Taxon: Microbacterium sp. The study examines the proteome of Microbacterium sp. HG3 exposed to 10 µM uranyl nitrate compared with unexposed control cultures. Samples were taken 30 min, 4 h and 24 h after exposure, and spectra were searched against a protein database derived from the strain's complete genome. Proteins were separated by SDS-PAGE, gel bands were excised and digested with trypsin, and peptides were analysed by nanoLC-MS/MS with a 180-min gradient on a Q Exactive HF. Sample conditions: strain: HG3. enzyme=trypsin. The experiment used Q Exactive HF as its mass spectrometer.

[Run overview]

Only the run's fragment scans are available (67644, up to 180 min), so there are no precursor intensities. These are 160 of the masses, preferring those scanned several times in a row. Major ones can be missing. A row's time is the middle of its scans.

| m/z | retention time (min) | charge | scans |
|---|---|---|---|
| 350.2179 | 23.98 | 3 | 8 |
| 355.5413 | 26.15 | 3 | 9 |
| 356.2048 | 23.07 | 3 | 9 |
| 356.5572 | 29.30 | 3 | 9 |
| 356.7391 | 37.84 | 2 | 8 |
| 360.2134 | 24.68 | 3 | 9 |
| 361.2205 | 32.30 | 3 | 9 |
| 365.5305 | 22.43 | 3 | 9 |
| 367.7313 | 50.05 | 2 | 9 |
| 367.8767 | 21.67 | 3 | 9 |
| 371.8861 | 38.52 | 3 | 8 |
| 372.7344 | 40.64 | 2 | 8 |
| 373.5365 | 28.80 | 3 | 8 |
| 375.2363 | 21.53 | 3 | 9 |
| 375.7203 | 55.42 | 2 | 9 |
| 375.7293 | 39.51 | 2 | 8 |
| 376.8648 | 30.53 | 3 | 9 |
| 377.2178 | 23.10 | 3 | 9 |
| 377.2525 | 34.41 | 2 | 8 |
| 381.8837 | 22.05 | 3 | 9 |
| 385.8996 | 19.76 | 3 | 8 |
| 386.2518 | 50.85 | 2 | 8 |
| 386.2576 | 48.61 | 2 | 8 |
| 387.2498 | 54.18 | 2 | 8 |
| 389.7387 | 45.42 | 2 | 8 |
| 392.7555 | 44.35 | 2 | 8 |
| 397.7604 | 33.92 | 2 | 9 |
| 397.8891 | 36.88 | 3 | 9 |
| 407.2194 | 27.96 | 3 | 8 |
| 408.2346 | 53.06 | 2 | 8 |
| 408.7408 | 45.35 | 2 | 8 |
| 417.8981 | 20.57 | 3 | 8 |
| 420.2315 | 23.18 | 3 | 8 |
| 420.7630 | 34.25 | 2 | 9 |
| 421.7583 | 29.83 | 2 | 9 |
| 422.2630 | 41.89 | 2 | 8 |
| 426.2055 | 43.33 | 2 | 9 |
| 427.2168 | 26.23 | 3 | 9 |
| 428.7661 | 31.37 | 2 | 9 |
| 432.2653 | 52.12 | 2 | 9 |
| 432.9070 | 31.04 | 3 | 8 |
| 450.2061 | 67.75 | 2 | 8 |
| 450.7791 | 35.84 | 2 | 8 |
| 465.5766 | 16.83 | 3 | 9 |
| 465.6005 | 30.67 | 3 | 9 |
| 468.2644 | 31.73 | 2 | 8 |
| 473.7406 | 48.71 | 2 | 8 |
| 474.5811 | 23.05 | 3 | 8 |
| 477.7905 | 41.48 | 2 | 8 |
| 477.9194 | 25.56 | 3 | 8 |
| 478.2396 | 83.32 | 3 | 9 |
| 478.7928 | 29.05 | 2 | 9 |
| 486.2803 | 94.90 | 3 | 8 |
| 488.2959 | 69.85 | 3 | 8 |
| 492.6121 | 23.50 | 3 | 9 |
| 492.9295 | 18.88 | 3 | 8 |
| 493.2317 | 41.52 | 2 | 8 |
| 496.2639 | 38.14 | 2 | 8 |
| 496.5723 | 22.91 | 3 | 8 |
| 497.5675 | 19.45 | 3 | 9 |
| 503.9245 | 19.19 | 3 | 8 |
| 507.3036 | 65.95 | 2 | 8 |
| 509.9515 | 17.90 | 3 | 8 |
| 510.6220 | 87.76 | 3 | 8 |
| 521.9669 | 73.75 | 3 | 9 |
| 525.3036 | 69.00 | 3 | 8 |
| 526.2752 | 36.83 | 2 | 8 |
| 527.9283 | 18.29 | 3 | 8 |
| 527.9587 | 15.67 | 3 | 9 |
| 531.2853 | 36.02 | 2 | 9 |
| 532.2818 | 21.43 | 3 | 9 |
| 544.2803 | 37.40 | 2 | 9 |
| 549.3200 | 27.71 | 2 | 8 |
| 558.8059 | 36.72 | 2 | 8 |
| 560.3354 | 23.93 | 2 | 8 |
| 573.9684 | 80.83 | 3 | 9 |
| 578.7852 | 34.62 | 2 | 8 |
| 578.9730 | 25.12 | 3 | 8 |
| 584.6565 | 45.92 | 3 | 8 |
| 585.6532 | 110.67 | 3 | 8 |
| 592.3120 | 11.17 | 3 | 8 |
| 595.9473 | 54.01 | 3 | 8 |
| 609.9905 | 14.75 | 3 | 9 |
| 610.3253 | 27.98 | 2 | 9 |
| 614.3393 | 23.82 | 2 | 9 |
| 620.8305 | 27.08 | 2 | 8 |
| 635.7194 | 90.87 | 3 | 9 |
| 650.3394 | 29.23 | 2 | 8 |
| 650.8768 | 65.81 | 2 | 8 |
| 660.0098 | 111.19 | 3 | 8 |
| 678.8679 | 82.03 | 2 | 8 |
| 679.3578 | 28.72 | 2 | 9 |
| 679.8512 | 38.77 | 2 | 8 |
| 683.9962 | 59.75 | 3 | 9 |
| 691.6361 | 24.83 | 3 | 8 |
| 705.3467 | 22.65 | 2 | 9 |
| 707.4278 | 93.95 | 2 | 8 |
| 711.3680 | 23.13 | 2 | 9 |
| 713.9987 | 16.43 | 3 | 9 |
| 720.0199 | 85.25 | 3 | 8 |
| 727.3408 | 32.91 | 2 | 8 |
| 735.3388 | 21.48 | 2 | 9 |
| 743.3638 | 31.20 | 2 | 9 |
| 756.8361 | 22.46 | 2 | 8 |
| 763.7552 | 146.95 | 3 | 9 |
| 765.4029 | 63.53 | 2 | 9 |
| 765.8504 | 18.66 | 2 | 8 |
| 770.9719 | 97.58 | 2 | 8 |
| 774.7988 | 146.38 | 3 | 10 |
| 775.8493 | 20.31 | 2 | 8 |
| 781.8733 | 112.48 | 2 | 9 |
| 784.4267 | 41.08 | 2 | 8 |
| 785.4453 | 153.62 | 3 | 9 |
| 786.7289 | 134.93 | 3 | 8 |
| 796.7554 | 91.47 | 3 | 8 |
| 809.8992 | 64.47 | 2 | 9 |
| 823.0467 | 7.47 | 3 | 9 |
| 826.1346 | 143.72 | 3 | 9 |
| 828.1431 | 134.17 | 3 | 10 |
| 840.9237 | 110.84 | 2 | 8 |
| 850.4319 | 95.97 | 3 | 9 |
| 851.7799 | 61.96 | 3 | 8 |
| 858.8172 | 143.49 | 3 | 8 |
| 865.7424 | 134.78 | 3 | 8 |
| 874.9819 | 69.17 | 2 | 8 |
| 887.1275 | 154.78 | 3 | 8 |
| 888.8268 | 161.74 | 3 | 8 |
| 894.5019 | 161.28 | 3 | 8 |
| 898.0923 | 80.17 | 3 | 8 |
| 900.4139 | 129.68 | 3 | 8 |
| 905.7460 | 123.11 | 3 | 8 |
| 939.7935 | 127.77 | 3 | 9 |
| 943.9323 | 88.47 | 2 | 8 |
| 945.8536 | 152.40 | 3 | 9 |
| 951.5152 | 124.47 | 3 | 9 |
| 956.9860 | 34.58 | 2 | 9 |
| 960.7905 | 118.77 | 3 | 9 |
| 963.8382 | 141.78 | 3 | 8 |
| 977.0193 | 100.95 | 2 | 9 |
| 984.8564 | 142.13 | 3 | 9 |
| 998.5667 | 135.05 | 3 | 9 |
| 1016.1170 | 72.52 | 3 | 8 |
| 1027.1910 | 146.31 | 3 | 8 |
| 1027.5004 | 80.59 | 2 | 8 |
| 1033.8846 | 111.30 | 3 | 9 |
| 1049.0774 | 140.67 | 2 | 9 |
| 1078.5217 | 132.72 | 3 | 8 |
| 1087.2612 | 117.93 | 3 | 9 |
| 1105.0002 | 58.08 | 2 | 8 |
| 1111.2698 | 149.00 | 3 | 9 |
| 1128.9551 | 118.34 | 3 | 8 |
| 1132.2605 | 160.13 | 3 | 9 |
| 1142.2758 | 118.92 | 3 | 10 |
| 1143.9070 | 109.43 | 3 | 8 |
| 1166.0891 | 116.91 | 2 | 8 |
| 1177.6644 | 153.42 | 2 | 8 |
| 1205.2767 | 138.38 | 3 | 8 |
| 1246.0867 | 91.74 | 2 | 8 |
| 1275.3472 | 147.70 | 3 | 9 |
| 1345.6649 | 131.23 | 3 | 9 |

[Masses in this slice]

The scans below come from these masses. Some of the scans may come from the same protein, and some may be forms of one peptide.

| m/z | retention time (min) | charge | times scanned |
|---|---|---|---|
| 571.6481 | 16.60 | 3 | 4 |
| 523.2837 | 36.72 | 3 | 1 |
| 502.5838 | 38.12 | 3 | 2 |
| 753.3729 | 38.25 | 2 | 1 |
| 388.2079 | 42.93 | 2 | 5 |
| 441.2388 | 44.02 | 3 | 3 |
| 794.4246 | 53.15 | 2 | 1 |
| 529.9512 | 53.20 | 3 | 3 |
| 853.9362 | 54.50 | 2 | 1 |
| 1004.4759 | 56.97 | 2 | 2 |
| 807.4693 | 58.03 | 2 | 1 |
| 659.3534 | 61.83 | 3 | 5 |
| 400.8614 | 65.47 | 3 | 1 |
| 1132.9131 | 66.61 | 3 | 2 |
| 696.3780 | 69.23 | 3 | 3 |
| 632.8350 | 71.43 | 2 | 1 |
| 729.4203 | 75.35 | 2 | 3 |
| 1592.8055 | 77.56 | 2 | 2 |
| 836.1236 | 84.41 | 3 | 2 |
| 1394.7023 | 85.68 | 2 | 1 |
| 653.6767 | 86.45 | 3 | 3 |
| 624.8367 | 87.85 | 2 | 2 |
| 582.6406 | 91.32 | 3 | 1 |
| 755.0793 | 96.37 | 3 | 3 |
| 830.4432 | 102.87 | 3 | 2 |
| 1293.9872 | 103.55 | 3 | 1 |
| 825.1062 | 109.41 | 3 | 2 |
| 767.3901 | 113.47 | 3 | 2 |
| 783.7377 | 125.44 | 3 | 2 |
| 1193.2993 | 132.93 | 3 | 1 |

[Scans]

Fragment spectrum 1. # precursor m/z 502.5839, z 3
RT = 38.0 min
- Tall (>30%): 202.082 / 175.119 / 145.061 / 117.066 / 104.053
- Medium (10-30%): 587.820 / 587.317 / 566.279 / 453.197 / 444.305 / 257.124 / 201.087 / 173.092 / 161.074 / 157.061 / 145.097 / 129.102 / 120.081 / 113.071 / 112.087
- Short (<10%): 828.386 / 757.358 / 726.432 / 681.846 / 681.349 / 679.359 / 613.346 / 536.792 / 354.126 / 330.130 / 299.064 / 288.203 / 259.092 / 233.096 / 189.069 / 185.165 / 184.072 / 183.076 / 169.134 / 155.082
Ranked matches:
#1 SGGMTAEEIADLRR - 90%
What each peak is:
| m/z | ion |
|---|---|
| 202.082 | b3 |
| 145.061 | b2 |
| 175.119 | y1 |
| 117.066 | a2 |
| 104.053 | immonium M |
| 444.305 | y3 |
| 173.092 | internal TA |
| 145.097 | internal TA-CO |
| 161.074 | internal GM-CO |
| 587.820 | y10^2 13C |
| 112.087 | immonium R-NH3 |
| 201.087 | internal AE |
| 587.317 | y10^2 |
| 536.792 | y9^2 |
| 726.432 | y6-NH3 |
| 681.846 | y12^2 13C |
| 613.346 | y5-NH3 |
| 259.092 | internal EE |
| 681.349 | y12^2 |
| 189.069 | internal GM |
| 184.072 | b3-H2O |
| 183.076 | internal AE-H2O |
| 233.096 | internal MT |
| 330.130 | internal AEE |
| 155.082 | internal TA-H2O |

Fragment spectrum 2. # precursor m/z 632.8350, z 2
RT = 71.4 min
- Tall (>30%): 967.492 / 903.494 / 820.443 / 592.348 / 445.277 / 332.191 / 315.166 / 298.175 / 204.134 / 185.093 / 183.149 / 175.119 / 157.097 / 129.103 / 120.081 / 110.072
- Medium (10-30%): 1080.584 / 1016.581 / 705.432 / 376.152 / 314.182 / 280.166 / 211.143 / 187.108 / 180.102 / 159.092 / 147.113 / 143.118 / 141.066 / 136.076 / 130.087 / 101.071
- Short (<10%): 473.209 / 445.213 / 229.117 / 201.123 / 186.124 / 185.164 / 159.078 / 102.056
Ranked matches:
#1 SPLM(+15.99)DIFIQGK - 99%
Source protein: Solute-binding protein (MLI01_00560, A0A4Y4B0A1, Microbacterium maritypicum)
What each peak is:
| m/z | ion |
|---|---|
| 157.097 | a2 |
| 129.103 | y1-H2O |
| 204.134 | y2 |
| 185.093 | b2 |
| 332.191 | y3 |
| 315.166 | y3-NH3 |
| 120.081 | immonium F |
| 183.149 | internal PL-CO |
| 903.494 | y8-CH4SO |
| 820.443 | y7 |
| 298.175 | b3 |
| 592.348 | y5 |
| 967.492 | y8 |
| 445.277 | y4 |
| 147.113 | y1 |
| 1016.581 | y9-CH4SO |
| 280.166 | b3-H2O |
| 101.071 | immonium Q |
| 211.143 | internal PL |
| 705.432 | y6 |
| 314.182 | y3-H2O |
| 376.152 | internal LM(+15.99)D |
| 130.087 | y1-NH3 |
| 1080.584 | y9 |
| 187.108 | y2-NH3 |
| 229.117 | internal DI |
| 473.209 | internal PLM(+15.99)D |
| 445.213 | b4 |
| 186.124 | y2-H2O |
| 201.123 | internal DI-CO |

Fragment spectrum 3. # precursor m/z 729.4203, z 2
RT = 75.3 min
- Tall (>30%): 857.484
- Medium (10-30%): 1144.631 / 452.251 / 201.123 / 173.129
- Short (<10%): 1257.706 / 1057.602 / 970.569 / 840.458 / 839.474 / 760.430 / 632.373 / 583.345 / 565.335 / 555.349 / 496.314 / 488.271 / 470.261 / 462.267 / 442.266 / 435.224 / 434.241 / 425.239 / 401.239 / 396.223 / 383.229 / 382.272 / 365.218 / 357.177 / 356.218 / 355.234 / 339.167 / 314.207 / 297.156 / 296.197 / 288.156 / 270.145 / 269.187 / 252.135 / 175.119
Ranked matches:
#1 SLLSSIPGAAVTSVR - 99%
Source protein: DNA-directed RNA polymerase subunit alpha (NMQ05_14460, A0ACD4B485, Microbacterium maritypicum)
What each peak is:
| m/z | ion |
|---|---|
| 857.484 | y9 |
| 201.123 | b2 |
| 173.129 | a2 |
| 1144.631 | y12 |
| 314.207 | b3 |
| 270.145 | internal LSS-H2O |
| 470.261 | b5-H2O |
| 383.229 | b4-H2O |
| 1057.602 | y11 |
| 970.569 | y10 |
| 296.197 | b3-H2O |
| 401.239 | b4 |
| 175.119 | y1 |
| 583.345 | b6-H2O |
| 760.430 | y8 |
| 632.373 | y6 |
| 840.458 | y9-NH3 |
| 488.271 | b5 |
| 1257.706 | y13 |
| 839.474 | y9-H2O |
| 297.156 | internal PGAA |
| 462.267 | y4 |
| 288.156 | internal LSS |
| 396.223 | internal PGAAV |

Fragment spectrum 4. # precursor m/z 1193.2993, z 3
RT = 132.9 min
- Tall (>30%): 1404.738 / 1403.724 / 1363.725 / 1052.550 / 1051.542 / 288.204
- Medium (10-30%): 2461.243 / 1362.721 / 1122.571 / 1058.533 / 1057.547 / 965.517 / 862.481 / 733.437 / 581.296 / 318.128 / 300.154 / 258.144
Ranked matches: no peptide assigned

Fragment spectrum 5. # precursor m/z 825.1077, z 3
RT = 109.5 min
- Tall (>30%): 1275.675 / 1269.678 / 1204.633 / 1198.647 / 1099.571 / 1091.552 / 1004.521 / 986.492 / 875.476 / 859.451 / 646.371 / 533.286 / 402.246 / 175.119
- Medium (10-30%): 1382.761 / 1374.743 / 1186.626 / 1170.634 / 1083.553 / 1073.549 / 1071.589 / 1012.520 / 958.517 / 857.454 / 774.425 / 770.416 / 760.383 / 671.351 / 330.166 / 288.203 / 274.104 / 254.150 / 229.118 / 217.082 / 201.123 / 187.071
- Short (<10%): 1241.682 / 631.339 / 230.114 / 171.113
Ranked matches:
#1 REGINTVSELVALSETQLMNIR - 99%
Source protein: DNA-directed RNA polymerase subunit alpha (NMQ05_14460, A0ACD4B485, Microbacterium maritypicum)
What each peak is:
| m/z | ion |
|---|---|
| 1091.552 | y9 |
| 986.492 | b9 |
| 1099.571 | b10 |
| 175.119 | y1 |
| 875.476 | y7 |
| 1269.678 | b12 |
| 1204.633 | y10 |
| 1275.675 | y11 |
| 533.286 | y4 |
| 402.246 | y3 |
| 1004.521 | y8 |
| 646.371 | y5 |
| 1198.647 | b11 |
| 770.416 | b7 |
| 774.425 | y6 |
| 288.203 | y2 |
| 217.082 | internal SE |
| 201.123 | internal TV |
| 671.351 | b6 |
| 1073.549 | y9-H2O |
| 1186.626 | y10-H2O |
| 1374.743 | y12 |
| 1382.761 | b13 |
| 187.071 | internal EG |
| 330.166 | internal SEL |
| 857.454 | b8 |
| 230.114 | internal TQ |
| 171.113 | internal GI |
| 1241.682 | a12 |

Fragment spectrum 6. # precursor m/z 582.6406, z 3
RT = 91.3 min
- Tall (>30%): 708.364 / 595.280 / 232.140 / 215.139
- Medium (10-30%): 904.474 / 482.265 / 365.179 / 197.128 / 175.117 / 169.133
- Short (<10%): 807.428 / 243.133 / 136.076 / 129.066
Ranked matches:
#1 ELASVIDNPVITFDGR - 90%
What each peak is:
| m/z | ion |
|---|---|
| 708.364 | y6 |
| 232.140 | y2 |
| 215.139 | a2 |
| 595.280 | y5 |
| 197.128 | internal PV |
| 169.133 | internal PV-CO |
| 904.474 | y8 |
| 482.265 | b5-H2O |
| 175.117 | y1 |
| 807.428 | y7 |
| 243.133 | b2 |

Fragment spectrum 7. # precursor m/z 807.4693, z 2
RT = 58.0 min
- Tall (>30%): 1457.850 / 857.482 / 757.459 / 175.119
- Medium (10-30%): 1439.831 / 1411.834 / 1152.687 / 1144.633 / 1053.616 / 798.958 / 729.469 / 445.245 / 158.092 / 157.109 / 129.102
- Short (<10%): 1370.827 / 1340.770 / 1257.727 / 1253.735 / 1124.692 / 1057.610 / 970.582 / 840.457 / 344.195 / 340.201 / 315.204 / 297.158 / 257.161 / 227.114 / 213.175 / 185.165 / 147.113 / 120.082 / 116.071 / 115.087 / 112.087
Against scan 3, this peptide measures about 156.10 Da heavier. Shared peaks include that scan's y1, y9, y10, y11, y12 and y13.
Ranked matches:
#1 RSLLSSIPGAAVTSVR - 99%
Source protein: DNA-directed RNA polymerase subunit alpha (NMQ05_14460, A0ACD4B485, Microbacterium maritypicum)
What each peak is:
| m/z | ion |
|---|---|
| 175.119 | y1 |
| 857.482 | y9 |
| 757.459 | b7 |
| 1457.850 | y15 |
| 798.958 | parent-NH3^2 |
| 1439.831 | b15 |
| 157.109 | y1-H2O |
| 1152.687 | b12 |
| 1411.834 | a15 |
| 158.092 | y1-NH3 |
| 1053.616 | b11 |
| 1144.633 | y12 |
| 729.469 | a7 |
| 445.245 | y4-NH3 |
| 840.457 | y9-NH3 |
| 344.195 | y3-NH3 |
| 1057.610 | y11 |
| 970.582 | y10 |
| 1253.735 | b13 |
| 1257.727 | y13 |
| 257.161 | y2-NH3 |
| 1370.827 | y14 |
| 297.158 | internal PGAA |
| 1340.770 | b14 |
| 227.114 | b2-NH3 |
| 1124.692 | a12 |
| 340.201 | b3-NH3 |
| 112.087 | immonium R-NH3 |

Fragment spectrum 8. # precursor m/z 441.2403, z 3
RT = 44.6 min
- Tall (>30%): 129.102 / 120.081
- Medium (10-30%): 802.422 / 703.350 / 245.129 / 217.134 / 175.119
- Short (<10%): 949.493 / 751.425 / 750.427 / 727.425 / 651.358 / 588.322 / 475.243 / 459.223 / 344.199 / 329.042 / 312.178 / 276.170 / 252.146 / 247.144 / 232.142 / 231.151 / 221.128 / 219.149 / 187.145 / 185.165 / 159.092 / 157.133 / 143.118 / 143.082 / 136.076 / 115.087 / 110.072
Ranked matches:
#1 FKPFVDLYHR - 99%
Source protein: Oxidoreductase (MLI01_18640, A0A4Y4B859, Microbacterium maritypicum)
What each peak is:
| m/z | ion |
|---|---|
| 120.081 | immonium F |
| 703.350 | y5 |
| 802.422 | y6 |
| 175.119 | y1 |
| 949.493 | y7 |
| 588.322 | y4 |
| 475.243 | y3 |
| 136.076 | immonium Y |
| 110.072 | immonium H |
| 312.178 | y2 |
| 459.223 | internal PFVD |
| 276.170 | b2 |
| 344.199 | internal PFV |

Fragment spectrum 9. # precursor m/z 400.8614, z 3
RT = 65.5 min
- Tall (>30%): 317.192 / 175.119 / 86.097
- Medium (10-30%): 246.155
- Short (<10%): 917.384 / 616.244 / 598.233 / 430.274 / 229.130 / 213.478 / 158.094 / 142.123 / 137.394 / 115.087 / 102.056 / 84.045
Ranked matches:
#1 HVMEC(+57.02)NLAAR - 90%
What each peak is:
| m/z | ion |
|---|---|
| 86.097 | immonium L/I |
| 317.192 | y3 |
| 175.119 | y1 |
| 246.155 | y2 |
| 430.274 | y4 |
| 84.045 | immonium E-H2O |
| 102.056 | immonium E |
| 229.130 | y2-NH3 |
| 158.094 | y1-NH3 |

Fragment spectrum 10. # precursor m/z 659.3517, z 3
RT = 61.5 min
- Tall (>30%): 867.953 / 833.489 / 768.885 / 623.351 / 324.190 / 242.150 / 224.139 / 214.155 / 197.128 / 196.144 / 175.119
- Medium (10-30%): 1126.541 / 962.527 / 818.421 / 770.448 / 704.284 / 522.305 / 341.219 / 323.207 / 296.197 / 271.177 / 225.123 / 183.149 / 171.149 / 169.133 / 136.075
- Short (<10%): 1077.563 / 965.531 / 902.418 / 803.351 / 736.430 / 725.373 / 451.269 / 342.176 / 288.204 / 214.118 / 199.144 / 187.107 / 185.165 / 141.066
Ranked matches:
#1 QLVVSSERDEPITAYLR - 99%
Source protein: DNA-directed RNA polymerase subunit alpha (NMQ05_14460, A0ACD4B485, Microbacterium maritypicum)
What each peak is:
| m/z | ion |
|---|---|
| 214.155 | a2 |
| 224.139 | b2-H2O |
| 175.119 | y1 |
| 833.489 | y7 |
| 623.351 | y5 |
| 242.150 | b2 |
| 324.190 | b3-NH3 |
| 867.953 | y15^2 |
| 768.885 | y13^2 |
| 323.207 | b3-H2O |
| 818.421 | y14^2 |
| 341.219 | b3 |
| 136.075 | immonium Y |
| 1126.541 | b10-NH3 |
| 171.149 | internal VV-CO |
| 962.527 | y8 |
| 225.123 | b2-NH3 |
| 522.305 | y4 |
| 271.177 | y2-NH3 |
| 1077.563 | y9 |
| 451.269 | y3 |
| 736.430 | y6 |
| 725.373 | y12^2 |
| 187.107 | internal VS |
| 288.204 | y2 |
| 199.144 | internal VV |

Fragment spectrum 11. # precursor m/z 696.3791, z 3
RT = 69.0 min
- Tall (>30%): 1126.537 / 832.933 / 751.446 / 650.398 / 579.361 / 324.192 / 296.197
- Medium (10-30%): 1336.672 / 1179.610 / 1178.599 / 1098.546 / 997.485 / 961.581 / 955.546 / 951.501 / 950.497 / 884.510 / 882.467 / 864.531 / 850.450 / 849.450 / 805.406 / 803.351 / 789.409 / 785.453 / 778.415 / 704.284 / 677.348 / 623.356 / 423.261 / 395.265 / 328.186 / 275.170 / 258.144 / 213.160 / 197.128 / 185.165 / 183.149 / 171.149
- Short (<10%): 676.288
Ranked matches:
#1 (-17.03)-QLVVSSERDEPITAYLRK - 99%
Source protein: DNA-directed RNA polymerase subunit alpha (NMQ05_14460, A0ACD4B485, Microbacterium maritypicum)
What each peak is:
| m/z | ion |
|---|---|
| 751.446 | y6 |
| 1126.537 | b10 |
| 324.192 | b3 |
| 832.933 | y14^2 |
| 650.398 | y5 |
| 296.197 | a3 |
| 579.361 | y4 |
| 961.581 | y8 |
| 185.165 | internal LV-CO |
| 882.467 | b8 |
| 423.261 | b4 |
| 395.265 | a4 |
| 864.531 | y7 |
| 197.128 | a2 |
| 1098.546 | a10 |
| 213.160 | internal LV |
| 997.485 | b9 |
| 1336.672 | b12 |
Probable co-eluting peptide: KLTAEELVALNVQSTVDQK, 3+, precursor 696.05. Ions: y2 275.170, y6 677.348, y7 805.406, b8 884.510, b9 955.546

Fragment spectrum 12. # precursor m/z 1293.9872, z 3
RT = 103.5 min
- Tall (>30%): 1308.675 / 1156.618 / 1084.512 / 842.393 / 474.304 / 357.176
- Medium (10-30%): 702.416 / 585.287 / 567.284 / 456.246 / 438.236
Ranked matches:
#1 ELNVEAEGIEIGPAPVETVLSN(+0.98)ELSMPIEDLDLSVR selected as M+1 - 45%
#2 ELNVEAEGIEIGPAPVETVLSNELSMPIEDLDLSVR selected as M+2 - 15%
The 1 Da shift has two readings: isotope or deamidation.
Source protein: a variant or close relative of DNA-directed RNA polymerase subunit alpha (NMQ05_14460, A0ACD4B485, Microbacterium maritypicum), if the peptide is right
What each peak is (first sequence):
| m/z | ion |
|---|---|
| 474.304 | y4 |
| 1156.618 | y10 |
| 1084.512 | b10 |
| 842.393 | b8 |
| 357.176 | b3 |
| 567.284 | b5-H2O |
| 456.246 | b4 |
| 702.416 | y6 |
| 585.287 | b5 |
| 438.236 | b4-H2O |

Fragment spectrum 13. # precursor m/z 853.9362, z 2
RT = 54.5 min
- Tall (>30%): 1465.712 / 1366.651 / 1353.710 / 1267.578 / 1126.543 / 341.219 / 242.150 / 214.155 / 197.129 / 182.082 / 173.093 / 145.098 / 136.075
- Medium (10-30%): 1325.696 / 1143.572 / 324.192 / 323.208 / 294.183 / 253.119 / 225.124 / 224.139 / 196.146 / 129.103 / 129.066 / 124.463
Ranked matches:
#1 QLVVSSERDEPITAY - 99%
Source protein: DNA-directed RNA polymerase subunit alpha (NMQ05_14460, A0ACD4B485, Microbacterium maritypicum)
What each peak is:
| m/z | ion |
|---|---|
| 214.155 | a2 |
| 242.150 | b2 |
| 173.093 | internal TA |
| 341.219 | b3 |
| 1267.578 | y11 |
| 1366.651 | y12 |
| 182.082 | y1 |
| 1465.712 | y13 |
| 1353.710 | b12 |
| 145.098 | internal TA-CO |
| 1126.543 | b10-NH3 |
| 136.075 | immonium Y |
| 224.139 | b2-H2O |
| 1143.572 | b10 |
| 323.208 | b3-H2O |
| 253.119 | y2 |
| 324.192 | b3-NH3 |
| 225.124 | b2-NH3 |

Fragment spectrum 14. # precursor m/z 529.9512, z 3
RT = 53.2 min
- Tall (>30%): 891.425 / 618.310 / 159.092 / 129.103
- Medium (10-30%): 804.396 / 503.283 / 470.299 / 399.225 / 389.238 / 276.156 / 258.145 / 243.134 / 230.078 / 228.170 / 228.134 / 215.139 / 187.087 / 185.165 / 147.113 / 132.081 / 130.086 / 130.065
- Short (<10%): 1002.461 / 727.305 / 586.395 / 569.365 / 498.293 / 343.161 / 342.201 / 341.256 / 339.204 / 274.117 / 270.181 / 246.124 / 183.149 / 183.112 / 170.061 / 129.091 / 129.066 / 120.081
Ranked matches:
#1 VKLEVQSWDNLEK - 99%
Source protein: Solute-binding protein (MLI01_00560, A0A4Y4B0A1, Microbacterium maritypicum)
What each peak is:
| m/z | ion |
|---|---|
| 129.103 | y1-H2O |
| 159.092 | immonium W |
| 618.310 | y5 |
| 891.425 | y7 |
| 243.134 | internal LE |
| 147.113 | y1 |
| 503.283 | y4 |
| 804.396 | y6 |
| 470.299 | b4 |
| 230.078 | internal DN |
| 258.145 | y2-H2O |
| 228.134 | internal VQ |
| 228.170 | b2 |
| 276.156 | y2 |
| 130.086 | y1-NH3 |
| 215.139 | internal LE-CO |
| 389.238 | y3 |
| 246.124 | internal SW-CO |
| 274.117 | internal SW |
| 569.365 | b5 |
| 1002.461 | y8-NH3 |
| 341.256 | b3 |
| 342.201 | internal LEV |
| 343.161 | internal DNL |

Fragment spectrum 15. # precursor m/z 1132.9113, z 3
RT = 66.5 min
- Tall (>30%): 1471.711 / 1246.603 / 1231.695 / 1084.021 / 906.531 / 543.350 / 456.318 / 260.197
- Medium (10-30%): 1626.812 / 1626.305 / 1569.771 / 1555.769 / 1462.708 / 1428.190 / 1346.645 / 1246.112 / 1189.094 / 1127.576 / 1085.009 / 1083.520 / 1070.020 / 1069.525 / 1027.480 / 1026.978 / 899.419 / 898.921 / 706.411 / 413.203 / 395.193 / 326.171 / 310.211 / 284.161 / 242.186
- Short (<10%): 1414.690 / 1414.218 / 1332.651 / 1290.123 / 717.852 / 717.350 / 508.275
Ranked matches:
#1 GRGYVSATQNRNEYAEAGQIPIDSIYSPVLK - 90%
Source protein: DNA-directed RNA polymerase subunit alpha (NMQ05_14460, A0ACD4B485, Microbacterium maritypicum)
What each peak is:
| m/z | ion |
|---|---|
| 456.318 | y4 |
| 260.197 | y2 |
| 1231.695 | y11 |
| 543.350 | y5 |
| 906.531 | y8 |
| 1083.520 | b20^2 |
| 1027.480 | b19^2 13C |
| 706.411 | y6 |
| 1246.112 | b23^2 |
| 899.419 | b16^2 13C |
| 310.211 | internal PVL |
| 326.171 | internal PID |
| 242.186 | y2-H2O |
| 413.203 | internal PIDS |
| 1026.978 | b19^2 |
| 898.921 | b16^2 |
| 284.161 | internal SPV |
| 717.852 | b13^2 13C |
| 717.350 | b13^2 |

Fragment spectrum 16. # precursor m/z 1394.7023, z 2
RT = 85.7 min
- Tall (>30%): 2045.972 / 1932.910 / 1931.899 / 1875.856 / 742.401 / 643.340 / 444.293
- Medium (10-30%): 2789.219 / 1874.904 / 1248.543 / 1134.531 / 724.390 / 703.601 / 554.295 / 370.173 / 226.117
Ranked matches:
#1 ATAIASGAVIGPDTTLVDC(+57.02)EVGEDAVVR selected as M+2 - 60%
What each peak is:
| m/z | ion |
|---|---|
| 1932.910 | y18 13C |
| 444.293 | y4 |
| 742.401 | b9 |
| 643.340 | b8 |
| 1931.899 | y18 |
| 1874.904 | y17 |
| 554.295 | b7-H2O |
| 724.390 | b9-H2O |
| 226.117 | b3-H2O |
| 1248.543 | y11 |

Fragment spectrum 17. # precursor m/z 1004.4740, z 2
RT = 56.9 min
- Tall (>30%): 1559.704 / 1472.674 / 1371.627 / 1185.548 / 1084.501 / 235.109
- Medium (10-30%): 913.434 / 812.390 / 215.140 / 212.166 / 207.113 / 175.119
Ranked matches:
#1 YALTSTWTGNTGTGTTGYR - 99%
What each peak is:
| m/z | ion |
|---|---|
| 1185.548 | y12 |
| 1084.501 | y11 |
| 235.109 | b2 |
| 1371.627 | y13 |
| 1559.704 | y15 |
| 1472.674 | y14 |
| 207.113 | a2 |
| 812.390 | y8 |
| 175.119 | y1 |
| 913.434 | y9 |
| 215.140 | internal LT |

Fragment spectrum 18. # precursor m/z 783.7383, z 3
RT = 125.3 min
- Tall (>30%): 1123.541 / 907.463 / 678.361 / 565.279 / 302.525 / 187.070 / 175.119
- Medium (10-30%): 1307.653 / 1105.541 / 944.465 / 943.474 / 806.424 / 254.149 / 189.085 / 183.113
Ranked matches:
#1 EGINTVSELVALSETQLM(+31.99)NIR - 35%
Source protein: DNA-directed RNA polymerase subunit alpha (NMQ05_14460, A0ACD4B485, Microbacterium maritypicum), if the peptide is right
What each peak is:
| m/z | ion |
|---|---|
| 1123.541 | y9 |
| 907.463 | y7 |
| 175.119 | y1 |
| 565.279 | y4 |
| 678.361 | y5 |
| 187.070 | b2 |
| 1307.653 | y11 |
| 943.474 | b9 |
| 1105.541 | y9-H2O |
| 806.424 | y6 |

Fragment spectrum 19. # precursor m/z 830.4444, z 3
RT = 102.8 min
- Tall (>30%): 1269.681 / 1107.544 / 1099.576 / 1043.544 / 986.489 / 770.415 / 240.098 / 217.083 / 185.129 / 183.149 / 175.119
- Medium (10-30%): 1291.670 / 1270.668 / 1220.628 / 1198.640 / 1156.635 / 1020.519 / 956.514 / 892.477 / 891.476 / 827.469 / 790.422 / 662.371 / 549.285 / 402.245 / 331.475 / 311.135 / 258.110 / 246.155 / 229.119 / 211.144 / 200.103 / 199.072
Against scan 5, the neutral mass is about 16.01 Da heavier. The peaks in common include scan 5's b7, b9, b10, b11, b12, y1 and y3. Shifted by that mass: that scan's y4 to 549.285, y5 to 662.371, y6 to 790.422, y7 to 891.476, y8 to 1020.519.
Ranked matches:
#1 REGINTVSELVALSETQLM(+15.99)NIR - 90%
Source protein: DNA-directed RNA polymerase subunit alpha (NMQ05_14460, A0ACD4B485, Microbacterium maritypicum)
What each peak is:
| m/z | ion |
|---|---|
| 986.489 | b9 |
| 1099.576 | b10 |
| 1107.544 | y9 |
| 175.119 | y1 |
| 1043.544 | y9-CH4SO |
| 1269.681 | b12 |
| 217.083 | internal SE |
| 770.415 | b7 |
| 185.129 | internal AL |
| 549.285 | y4 |
| 402.245 | y3 |
| 892.477 | y7 13C |
| 662.371 | y5 |
| 891.476 | y7 |
| 1220.628 | y10 |
| 1291.670 | y11 |
| 790.422 | y6 |
| 827.469 | y7-CH4SO |
| 1156.635 | y10-CH4SO |
| 956.514 | y8-CH4SO |
| 1020.519 | y8 |
| 199.072 | internal SE-H2O |
| 1198.640 | b11 |

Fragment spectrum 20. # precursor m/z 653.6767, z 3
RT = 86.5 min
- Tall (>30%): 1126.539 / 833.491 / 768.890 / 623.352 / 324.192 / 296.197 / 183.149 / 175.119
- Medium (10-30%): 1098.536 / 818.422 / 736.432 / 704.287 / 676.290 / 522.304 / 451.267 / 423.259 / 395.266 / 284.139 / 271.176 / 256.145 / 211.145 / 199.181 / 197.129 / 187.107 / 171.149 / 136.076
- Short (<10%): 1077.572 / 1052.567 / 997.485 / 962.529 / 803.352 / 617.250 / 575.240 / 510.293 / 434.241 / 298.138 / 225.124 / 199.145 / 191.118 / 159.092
Compared with scan 10, this peptide measures about 17.03 Da lighter. Shared peaks include that scan's y3, y4, y5, y6, y7, y8, y13^2 and y14^2. Shifted by that mass: that scan's b2 to 225.124, b3 to 324.192.
Ranked matches:
#1 (-17.03)-QLVVSSERDEPITAYLR - 99%
Source protein: DNA-directed RNA polymerase subunit alpha (NMQ05_14460, A0ACD4B485, Microbacterium maritypicum)
What each peak is:
| m/z | ion |
|---|---|
| 623.352 | y5 |
| 324.192 | b3 |
| 1126.539 | b10 |
| 833.491 | y7 |
| 175.119 | y1 |
| 768.890 | y13^2 |
| 183.149 | internal PI-CO |
| 296.197 | a3 |
| 522.304 | y4 |
| 171.149 | internal VV-CO |
| 818.422 | y14^2 |
| 197.129 | a2 |
| 136.076 | immonium Y |
| 451.267 | y3 |
| 395.266 | a4 |
| 736.432 | y6 |
| 187.107 | internal VS |
| 423.259 | b4 |
| 211.145 | internal PI |
| 271.176 | y2-NH3 |
| 225.124 | b2 |
| 962.529 | y8 |
| 434.241 | y3-NH3 |
| 510.293 | b5 |
| 199.145 | internal VV |

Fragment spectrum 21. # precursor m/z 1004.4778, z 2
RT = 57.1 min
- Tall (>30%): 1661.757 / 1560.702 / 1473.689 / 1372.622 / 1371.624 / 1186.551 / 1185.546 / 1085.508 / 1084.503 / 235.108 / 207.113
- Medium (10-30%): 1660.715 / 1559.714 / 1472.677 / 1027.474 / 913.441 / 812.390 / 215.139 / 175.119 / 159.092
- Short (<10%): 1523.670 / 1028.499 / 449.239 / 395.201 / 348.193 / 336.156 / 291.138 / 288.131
Same precursor as scan 17 and at about the same time. The peaks in common include that scan's y1, y8, y9, y11, y12, y13, y14 and y15.
Ranked matches:
#1 YALTSTWTGNTGTGTTGYR - 99%
What each peak is:
| m/z | ion |
|---|---|
| 235.108 | b2 |
| 1186.551 | y12 13C |
| 1185.546 | y12 |
| 1085.508 | y11 13C |
| 1372.622 | y13 13C |
| 1084.503 | y11 |
| 1473.689 | y14 13C |
| 207.113 | a2 |
| 1371.624 | y13 |
| 1472.677 | y14 |
| 1559.714 | y15 |
| 175.119 | y1 |
| 812.390 | y8 |
| 215.139 | internal LT |
| 913.441 | y9 |
| 159.092 | immonium W |
| 1027.474 | y10 |
| 395.201 | y3 |
| 348.193 | b3 |
| 449.239 | b4 |

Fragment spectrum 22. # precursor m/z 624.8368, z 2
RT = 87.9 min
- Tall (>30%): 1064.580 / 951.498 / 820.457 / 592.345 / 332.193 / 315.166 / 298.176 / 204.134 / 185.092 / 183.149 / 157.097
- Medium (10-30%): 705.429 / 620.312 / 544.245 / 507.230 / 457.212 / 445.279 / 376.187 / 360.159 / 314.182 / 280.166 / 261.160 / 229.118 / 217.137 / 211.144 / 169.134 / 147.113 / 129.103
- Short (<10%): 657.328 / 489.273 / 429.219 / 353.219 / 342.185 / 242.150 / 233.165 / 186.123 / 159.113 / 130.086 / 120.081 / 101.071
Relative to scan 2, the neutral mass is about 16.00 Da lighter. Recurring here: scan 2's b3, y1, y2, y3, y4, y5, y6 and y7. Moved by the same mass: that scan's b4 to 429.219, y8 to 951.498, y9 to 1064.580.
Ranked matches:
#1 SPLMDIFIQGK - 99%
Source protein: Solute-binding protein (MLI01_00560, A0A4Y4B0A1, Microbacterium maritypicum)
What each peak is:
| m/z | ion |
|---|---|
| 185.092 | b2 |
| 157.097 | a2 |
| 951.498 | y8 |
| 298.176 | b3 |
| 820.457 | y7 |
| 332.193 | y3 |
| 183.149 | internal PL-CO |
| 204.134 | y2 |
| 1064.580 | y9 |
| 592.345 | y5 |
| 315.166 | y3-NH3 |
| 211.144 | internal PL |
| 445.279 | y4 |
| 705.429 | y6 |
| 314.182 | y3-H2O |
| 360.159 | internal LMD |
| 376.187 | internal DIF |
| 129.103 | y1-H2O |
| 280.166 | b3-H2O |
| 457.212 | internal PLMD |
| 544.245 | b5 |
| 507.230 | internal MDIF |
| 261.160 | internal IF |
| 147.113 | y1 |
| 229.118 | internal DI |
| 120.081 | immonium F |
| 233.165 | internal IF-CO |
| 429.219 | b4 |
| 489.273 | internal DIFI |
| 186.123 | y2-H2O |
| 101.071 | immonium Q |
| 130.086 | y1-NH3 |
| 342.185 | internal PLM |
| 657.328 | b6 |
| 353.219 | y6^2 |
| 242.150 | internal IQ |

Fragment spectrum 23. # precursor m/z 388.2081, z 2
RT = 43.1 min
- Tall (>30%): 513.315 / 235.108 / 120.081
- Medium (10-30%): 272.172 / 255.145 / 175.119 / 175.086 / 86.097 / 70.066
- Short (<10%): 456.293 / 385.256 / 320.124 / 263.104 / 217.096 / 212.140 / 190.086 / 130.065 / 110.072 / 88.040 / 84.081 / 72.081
Ranked matches:
#1 DFGALPR - 99%
What each peak is:
| m/z | ion |
|---|---|
| 235.108 | a2 |
| 513.315 | y5 |
| 120.081 | immonium F |
| 86.097 | immonium L/I |
| 255.145 | y2-NH3 |
| 70.066 | immonium P |
| 175.119 | y1 |
| 272.172 | y2 |
| 385.256 | y3 |
| 320.124 | b3 |
| 88.040 | a1 |
| 263.104 | b2 |
| 456.293 | y4 |

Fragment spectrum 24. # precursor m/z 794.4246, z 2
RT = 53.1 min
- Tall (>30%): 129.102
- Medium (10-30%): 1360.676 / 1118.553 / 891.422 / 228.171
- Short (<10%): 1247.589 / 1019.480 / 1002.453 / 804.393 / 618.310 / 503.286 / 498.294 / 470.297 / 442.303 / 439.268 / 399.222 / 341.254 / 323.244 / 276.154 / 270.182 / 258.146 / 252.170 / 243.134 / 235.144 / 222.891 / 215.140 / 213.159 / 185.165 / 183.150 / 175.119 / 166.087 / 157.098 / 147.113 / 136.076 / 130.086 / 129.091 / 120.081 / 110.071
Same neutral mass as scan 14, at another charge and at about the same time. Shared peaks include scan 14's b3, b4, y1, y2, y4, y5, y6 and y7.
Ranked matches:
#1 VKLEVQSWDNLEK - 99%
Source protein: Solute-binding protein (MLI01_00560, A0A4Y4B0A1, Microbacterium maritypicum)
What each peak is:
| m/z | ion |
|---|---|
| 129.102 | y1-H2O |
| 1360.676 | y11 |
| 228.171 | b2 |
| 1118.553 | y9 |
| 891.422 | y7 |
| 147.113 | y1 |
| 1247.589 | y10 |
| 1019.480 | y8 |
| 1002.453 | y8-NH3 |
| 503.286 | y4 |
| 341.254 | b3 |
| 618.310 | y5 |
| 130.086 | y1-NH3 |
| 470.297 | b4 |
| 258.146 | y2-H2O |
| 243.134 | internal LE |
| 804.393 | y6 |
| 323.244 | b3-H2O |
| 276.154 | y2 |
| 215.140 | internal LE-CO |
| 442.303 | a4 |

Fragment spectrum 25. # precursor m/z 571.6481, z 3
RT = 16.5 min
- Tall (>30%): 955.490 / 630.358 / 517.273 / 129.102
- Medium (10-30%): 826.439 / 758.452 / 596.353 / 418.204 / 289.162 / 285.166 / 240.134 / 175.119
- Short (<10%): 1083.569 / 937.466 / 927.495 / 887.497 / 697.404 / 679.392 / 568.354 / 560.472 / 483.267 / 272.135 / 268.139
Ranked matches:
#1 QRPTLTEEKIVENR - 99%
Source protein: DNA-directed RNA polymerase subunit alpha (NMQ05_14460, A0ACD4B485, Microbacterium maritypicum)
What each peak is:
| m/z | ion |
|---|---|
| 630.358 | y5 |
| 517.273 | y4 |
| 955.490 | b8 |
| 289.162 | y2 |
| 826.439 | b7 |
| 418.204 | y3 |
| 175.119 | y1 |
| 758.452 | y6 |
| 596.353 | b5 |
| 285.166 | b2 |
| 268.139 | b2-NH3 |
| 887.497 | y7 |
| 1083.569 | b9 |
| 927.495 | a8 |
| 272.135 | y2-NH3 |
| 697.404 | b6 |
| 679.392 | b6-H2O |
| 483.267 | b4 |
| 937.466 | b8-H2O |
| 568.354 | a5 |

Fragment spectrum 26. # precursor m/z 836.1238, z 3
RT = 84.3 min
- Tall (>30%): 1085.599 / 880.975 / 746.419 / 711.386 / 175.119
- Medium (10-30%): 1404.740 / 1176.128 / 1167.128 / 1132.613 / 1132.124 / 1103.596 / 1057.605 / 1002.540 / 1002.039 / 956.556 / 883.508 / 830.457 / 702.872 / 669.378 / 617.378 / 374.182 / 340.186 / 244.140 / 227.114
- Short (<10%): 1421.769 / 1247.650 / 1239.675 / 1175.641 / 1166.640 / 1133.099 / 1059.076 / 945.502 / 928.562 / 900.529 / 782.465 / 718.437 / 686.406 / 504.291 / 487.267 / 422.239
Ranked matches:
#1 SRFIIEPLEPGFGYTIGNALRR - 99%
Source protein: DNA-directed RNA polymerase subunit alpha (NMQ05_14460, A0ACD4B485, Microbacterium maritypicum)
What each peak is:
| m/z | ion |
|---|---|
| 1085.599 | b9 |
| 711.386 | y13^2 |
| 746.419 | b6 |
| 880.975 | y16^2 |
| 175.119 | y1 |
| 227.114 | b2-NH3 |
| 1057.605 | a9 |
| 956.556 | b8 |
| 374.182 | b3-NH3 |
| 244.140 | b2 |
| 1002.540 | y18^2 13C |
| 1404.740 | y13-NH3 |
| 1132.124 | y20^2 |
| 702.872 | y13-NH3^2 |
| 669.378 | y6-NH3 |
| 1103.596 | y10-NH3 |
| 883.508 | y8-NH3 |
| 617.378 | b5 |
| 340.186 | internal IEP |
| 1002.039 | y18^2 |
| 487.267 | b4-NH3 |
| 1239.675 | b11 |
| 945.502 | y17^2 |
| 1421.769 | y13 |
| 686.406 | y6 |
| 782.465 | y7-NH3 |
| 422.239 | b7^2 |
| 504.291 | b4 |
| 928.562 | a8 |
| 900.529 | y8 |

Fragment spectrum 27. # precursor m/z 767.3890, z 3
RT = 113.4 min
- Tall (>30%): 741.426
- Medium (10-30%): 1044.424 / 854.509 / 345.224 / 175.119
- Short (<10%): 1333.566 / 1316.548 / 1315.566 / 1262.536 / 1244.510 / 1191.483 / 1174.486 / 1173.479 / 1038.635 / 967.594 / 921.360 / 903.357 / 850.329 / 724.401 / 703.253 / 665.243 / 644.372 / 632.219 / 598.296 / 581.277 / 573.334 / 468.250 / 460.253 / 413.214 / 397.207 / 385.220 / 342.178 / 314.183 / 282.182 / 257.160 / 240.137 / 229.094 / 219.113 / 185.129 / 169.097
Ranked matches:
#1 GGGGLAGQSDEDFAALLPALDAVR - 99%
What each peak is:
| m/z | ion |
|---|---|
| 741.426 | y7 |
| 1044.424 | b12 |
| 345.224 | y3 |
| 854.509 | y8 |
| 175.119 | y1 |
| 967.594 | y9 |
| 1333.566 | b15 |
| 644.372 | y6 |
| 573.334 | y5 |
| 1191.483 | b13 |
| 169.097 | internal PA |
| 413.214 | b6 |
| 460.253 | y4 |
| 342.178 | b5 |
| 314.183 | a5 |
| 1038.635 | y10 |
| 598.296 | b8 |
| 385.220 | a6 |
| 1316.548 | b15-NH3 |
| 1315.566 | b15-H2O |
| 1174.486 | b13-H2O 13C |
| 1262.536 | b14 |
| 229.094 | b4 |
| 397.207 | internal PALD |
| 219.113 | internal FA |
| 282.182 | internal LPA |
| 1244.510 | b14-H2O |
| 724.401 | y7-NH3 |
| 1173.479 | b13-H2O |
| 257.160 | y2-NH3 |
| 185.129 | internal LA |

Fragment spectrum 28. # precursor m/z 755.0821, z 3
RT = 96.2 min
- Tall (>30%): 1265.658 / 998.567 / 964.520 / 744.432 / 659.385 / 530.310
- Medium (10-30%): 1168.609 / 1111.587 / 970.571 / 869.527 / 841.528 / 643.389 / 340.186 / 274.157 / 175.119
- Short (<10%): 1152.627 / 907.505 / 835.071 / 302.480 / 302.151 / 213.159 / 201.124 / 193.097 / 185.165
Ranked matches:
#1 RFIIEPLEPGFGYTIGNALR - 99%
Source protein: DNA-directed RNA polymerase subunit alpha (NMQ05_14460, A0ACD4B485, Microbacterium maritypicum)
What each peak is:
| m/z | ion |
|---|---|
| 998.567 | b8 |
| 659.385 | b5 |
| 744.432 | y7 |
| 964.520 | y9 |
| 1265.658 | y12 |
| 530.310 | y5 |
| 643.389 | y6 |
| 970.571 | a8 |
| 175.119 | y1 |
| 1168.609 | y11 |
| 841.528 | a7 |
| 1111.587 | y10 |
| 340.186 | internal IEP |
| 869.527 | b7 |
| 907.505 | y8 |
| 1152.627 | b10 |
| 302.151 | internal PGF |

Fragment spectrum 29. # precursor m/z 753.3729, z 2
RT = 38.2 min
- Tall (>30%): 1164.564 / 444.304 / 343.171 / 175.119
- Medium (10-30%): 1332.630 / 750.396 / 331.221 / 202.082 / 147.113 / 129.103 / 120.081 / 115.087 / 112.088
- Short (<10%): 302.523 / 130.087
The same neutral mass as scan 1, in a different charge state and at about the same time. Shared peaks include scan 1's b3, y1 and y3.
Ranked matches:
#1 SGGMTAEEIADLRR - 90%
What each peak is:
| m/z | ion |
|---|---|
| 175.119 | y1 |
| 444.304 | y3 |
| 331.221 | y2 |
| 202.082 | b3 |
| 112.088 | immonium R-NH3 |

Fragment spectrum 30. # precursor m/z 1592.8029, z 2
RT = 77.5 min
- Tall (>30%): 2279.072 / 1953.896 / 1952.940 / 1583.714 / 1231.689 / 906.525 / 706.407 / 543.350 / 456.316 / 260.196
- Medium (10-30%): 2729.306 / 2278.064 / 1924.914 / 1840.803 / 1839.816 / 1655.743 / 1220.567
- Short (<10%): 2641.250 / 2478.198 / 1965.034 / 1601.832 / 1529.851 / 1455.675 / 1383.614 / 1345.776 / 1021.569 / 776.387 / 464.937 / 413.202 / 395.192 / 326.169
Ranked matches:
#1 GYVSATQNRNEYAEAGQIPIDSIYSPVLK selected as M+1 - 80%
#2 GYVSATQNRNEYAEAGQ(+0.98)IPIDSIYSPVLK - 5%
The 1 Da shift has two readings: isotope or deamidation.
Source protein: DNA-directed RNA polymerase subunit alpha (NMQ05_14460, A0ACD4B485, Microbacterium maritypicum)
What each peak is (first sequence):
| m/z | ion |
|---|---|
| 1231.689 | y11 |
| 456.316 | y4 |
| 906.525 | y8 |
| 1952.940 | b18 |
| 2279.072 | b21 13C |
| 543.350 | y5 |
| 706.407 | y6 |
| 1583.714 | b14 |
| 260.196 | y2 |
| 2278.064 | b21 |
| 1924.914 | a18 |
| 1839.816 | b17 |
| 1220.567 | b11 |
| 1529.851 | y14 |
| 2641.250 | b24 |
| 1021.569 | y9 |
| 326.169 | internal PID |
| 2478.198 | b23 |
| 1383.614 | b12 |
| 413.202 | internal PIDS |

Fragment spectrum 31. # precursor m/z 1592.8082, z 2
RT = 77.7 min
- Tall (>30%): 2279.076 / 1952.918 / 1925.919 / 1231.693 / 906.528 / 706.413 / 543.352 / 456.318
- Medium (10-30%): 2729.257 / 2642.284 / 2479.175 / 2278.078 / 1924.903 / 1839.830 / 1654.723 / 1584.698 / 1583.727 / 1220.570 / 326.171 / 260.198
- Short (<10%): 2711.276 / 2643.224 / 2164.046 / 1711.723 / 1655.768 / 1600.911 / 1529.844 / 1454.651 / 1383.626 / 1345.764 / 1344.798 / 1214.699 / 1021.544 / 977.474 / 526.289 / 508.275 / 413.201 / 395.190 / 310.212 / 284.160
Ranked matches:
#1 GYVSATQNRNEYAEAGQIPIDSIYSPVLK selected as M+1 - 99%
Source protein: DNA-directed RNA polymerase subunit alpha (NMQ05_14460, A0ACD4B485, Microbacterium maritypicum)
What each peak is:
| m/z | ion |
|---|---|
| 1231.693 | y11 |
| 456.318 | y4 |
| 1952.918 | b18 |
| 906.528 | y8 |
| 2279.076 | b21 13C |
| 543.352 | y5 |
| 1925.919 | a18 13C |
| 706.413 | y6 |
| 2278.078 | b21 |
| 1583.727 | b14 |
| 1924.903 | a18 |
| 260.198 | y2 |
| 1654.723 | b15 |
| 1220.570 | b11 |
| 1839.830 | b17 |
| 326.171 | internal PID |
| 1600.911 | y15 |
| 1383.626 | b12 |
| 1454.651 | b13 |
| 977.474 | b9 |
| 1021.544 | y9 |
| 284.160 | internal SPV |
| 310.212 | internal PVL |
| 526.289 | internal PIDSI |
| 1529.844 | y14 |
| 2711.276 | b25-NH3 |
| 1344.798 | y12 |
| 413.201 | internal PIDS |

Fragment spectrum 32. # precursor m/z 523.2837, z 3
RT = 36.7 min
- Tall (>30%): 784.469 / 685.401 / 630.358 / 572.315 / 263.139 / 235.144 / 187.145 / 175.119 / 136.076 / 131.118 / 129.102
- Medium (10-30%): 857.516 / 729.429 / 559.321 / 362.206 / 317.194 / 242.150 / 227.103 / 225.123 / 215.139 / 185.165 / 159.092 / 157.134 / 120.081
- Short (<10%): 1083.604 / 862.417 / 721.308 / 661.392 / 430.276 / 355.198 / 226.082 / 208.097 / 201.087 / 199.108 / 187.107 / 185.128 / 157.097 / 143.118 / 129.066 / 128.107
Ranked matches:
#1 LQQDPEKVAELAAR - 90%
What each peak is:
| m/z | ion |
|---|---|
| 630.358 | y6 |
| 175.119 | y1 |
| 242.150 | b2 |
| 729.429 | y7 |
| 559.321 | y5 |
| 225.123 | b2-NH3 |
| 317.194 | y3 |
| 857.516 | y8 |
| 430.276 | y4 |
| 355.198 | internal PEK |
Probable co-eluting peptide: YVVLPQATR, 2+, precursor 523.80. Ions: b2 263.139, b3 362.206, y5 572.315, y6 685.401, y7 784.469

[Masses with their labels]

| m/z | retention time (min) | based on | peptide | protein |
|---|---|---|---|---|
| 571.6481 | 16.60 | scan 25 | QRPTLTEEKIVENR | DNA-directed RNA polymerase subunit alpha (A0ACD4B485) |
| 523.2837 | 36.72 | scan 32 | LQQDPEKVAELAAR | - |
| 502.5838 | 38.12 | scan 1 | SGGMTAEEIADLRR | - |
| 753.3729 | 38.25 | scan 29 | SGGMTAEEIADLRR | - |
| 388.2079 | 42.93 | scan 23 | DFGALPR | - |
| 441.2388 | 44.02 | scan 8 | FKPFVDLYHR | Oxidoreductase (A0A4Y4B859) |
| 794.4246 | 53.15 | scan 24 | VKLEVQSWDNLEK | Solute-binding protein (A0A4Y4B0A1) |
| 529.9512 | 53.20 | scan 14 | VKLEVQSWDNLEK | Solute-binding protein (A0A4Y4B0A1) |
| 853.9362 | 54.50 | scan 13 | QLVVSSERDEPITAY | DNA-directed RNA polymerase subunit alpha (A0ACD4B485) |
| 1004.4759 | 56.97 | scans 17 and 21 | YALTSTWTGNTGTGTTGYR | - |
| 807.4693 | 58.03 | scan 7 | RSLLSSIPGAAVTSVR | DNA-directed RNA polymerase subunit alpha (A0ACD4B485) |
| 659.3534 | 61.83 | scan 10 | QLVVSSERDEPITAYLR | DNA-directed RNA polymerase subunit alpha (A0ACD4B485) |
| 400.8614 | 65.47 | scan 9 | HVMEC(+57.02)NLAAR | - |
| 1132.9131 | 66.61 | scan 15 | GRGYVSATQNRNEYAEAGQIPIDSIYSPVLK | DNA-directed RNA polymerase subunit alpha (A0ACD4B485) |
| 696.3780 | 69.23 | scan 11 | (-17.03)-QLVVSSERDEPITAYLRK | DNA-directed RNA polymerase subunit alpha (A0ACD4B485) |
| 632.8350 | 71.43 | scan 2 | SPLM(+15.99)DIFIQGK | Solute-binding protein (A0A4Y4B0A1) |
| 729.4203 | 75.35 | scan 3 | SLLSSIPGAAVTSVR | DNA-directed RNA polymerase subunit alpha (A0ACD4B485) |
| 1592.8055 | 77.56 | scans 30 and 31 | GYVSATQNRNEYAEAGQIPIDSIYSPVLK selected as M+1 | DNA-directed RNA polymerase subunit alpha (A0ACD4B485) |
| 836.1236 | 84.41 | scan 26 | SRFIIEPLEPGFGYTIGNALRR | DNA-directed RNA polymerase subunit alpha (A0ACD4B485) |
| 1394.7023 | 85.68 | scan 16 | ATAIASGAVIGPDTTLVDC(+57.02)EVGEDAVVR selected as M+2 (uncertain) | - |
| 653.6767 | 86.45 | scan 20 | (-17.03)-QLVVSSERDEPITAYLR | DNA-directed RNA polymerase subunit alpha (A0ACD4B485) |
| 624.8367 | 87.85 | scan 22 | SPLMDIFIQGK | Solute-binding protein (A0A4Y4B0A1) |
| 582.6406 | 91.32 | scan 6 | ELASVIDNPVITFDGR | - |
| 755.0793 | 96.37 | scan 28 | RFIIEPLEPGFGYTIGNALR | DNA-directed RNA polymerase subunit alpha (A0ACD4B485) |
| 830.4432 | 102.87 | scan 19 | REGINTVSELVALSETQLM(+15.99)NIR | DNA-directed RNA polymerase subunit alpha (A0ACD4B485) |
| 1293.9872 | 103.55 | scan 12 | ELNVEAEGIEIGPAPVETVLSN(+0.98)ELSMPIEDLDLSVR selected as M+1 (only a guess) | a variant or close relative of DNA-directed RNA polymerase subunit alpha (A0ACD4B485), if the peptide is right |
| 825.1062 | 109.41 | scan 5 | REGINTVSELVALSETQLMNIR | DNA-directed RNA polymerase subunit alpha (A0ACD4B485) |
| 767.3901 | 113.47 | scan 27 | GGGGLAGQSDEDFAALLPALDAVR | - |
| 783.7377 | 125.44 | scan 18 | EGINTVSELVALSETQLM(+31.99)NIR (only a guess) | DNA-directed RNA polymerase subunit alpha (A0ACD4B485), if the peptide is right |
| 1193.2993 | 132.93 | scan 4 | unknown | - |

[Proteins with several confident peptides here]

- Scans 2, 14, 22 and 24: 2 peptides of Solute-binding protein (MLI01_00560, A0A4Y4B0A1, Microbacterium maritypicum). These scans cover residues 72-84 and 255-265 of its 414 residues.
- Scans 3, 5, 7, 10, 11, 13, 15, 19, 20, 25, 26, 28, 30 and 31: 11 peptides of DNA-directed RNA polymerase subunit alpha (NMQ05_14460, A0ACD4B485, Microbacterium maritypicum). These scans cover residues 5-55, 82-99, 143-173 and 266-287 of its 329 residues. Scans 12 and 18 may belong here too.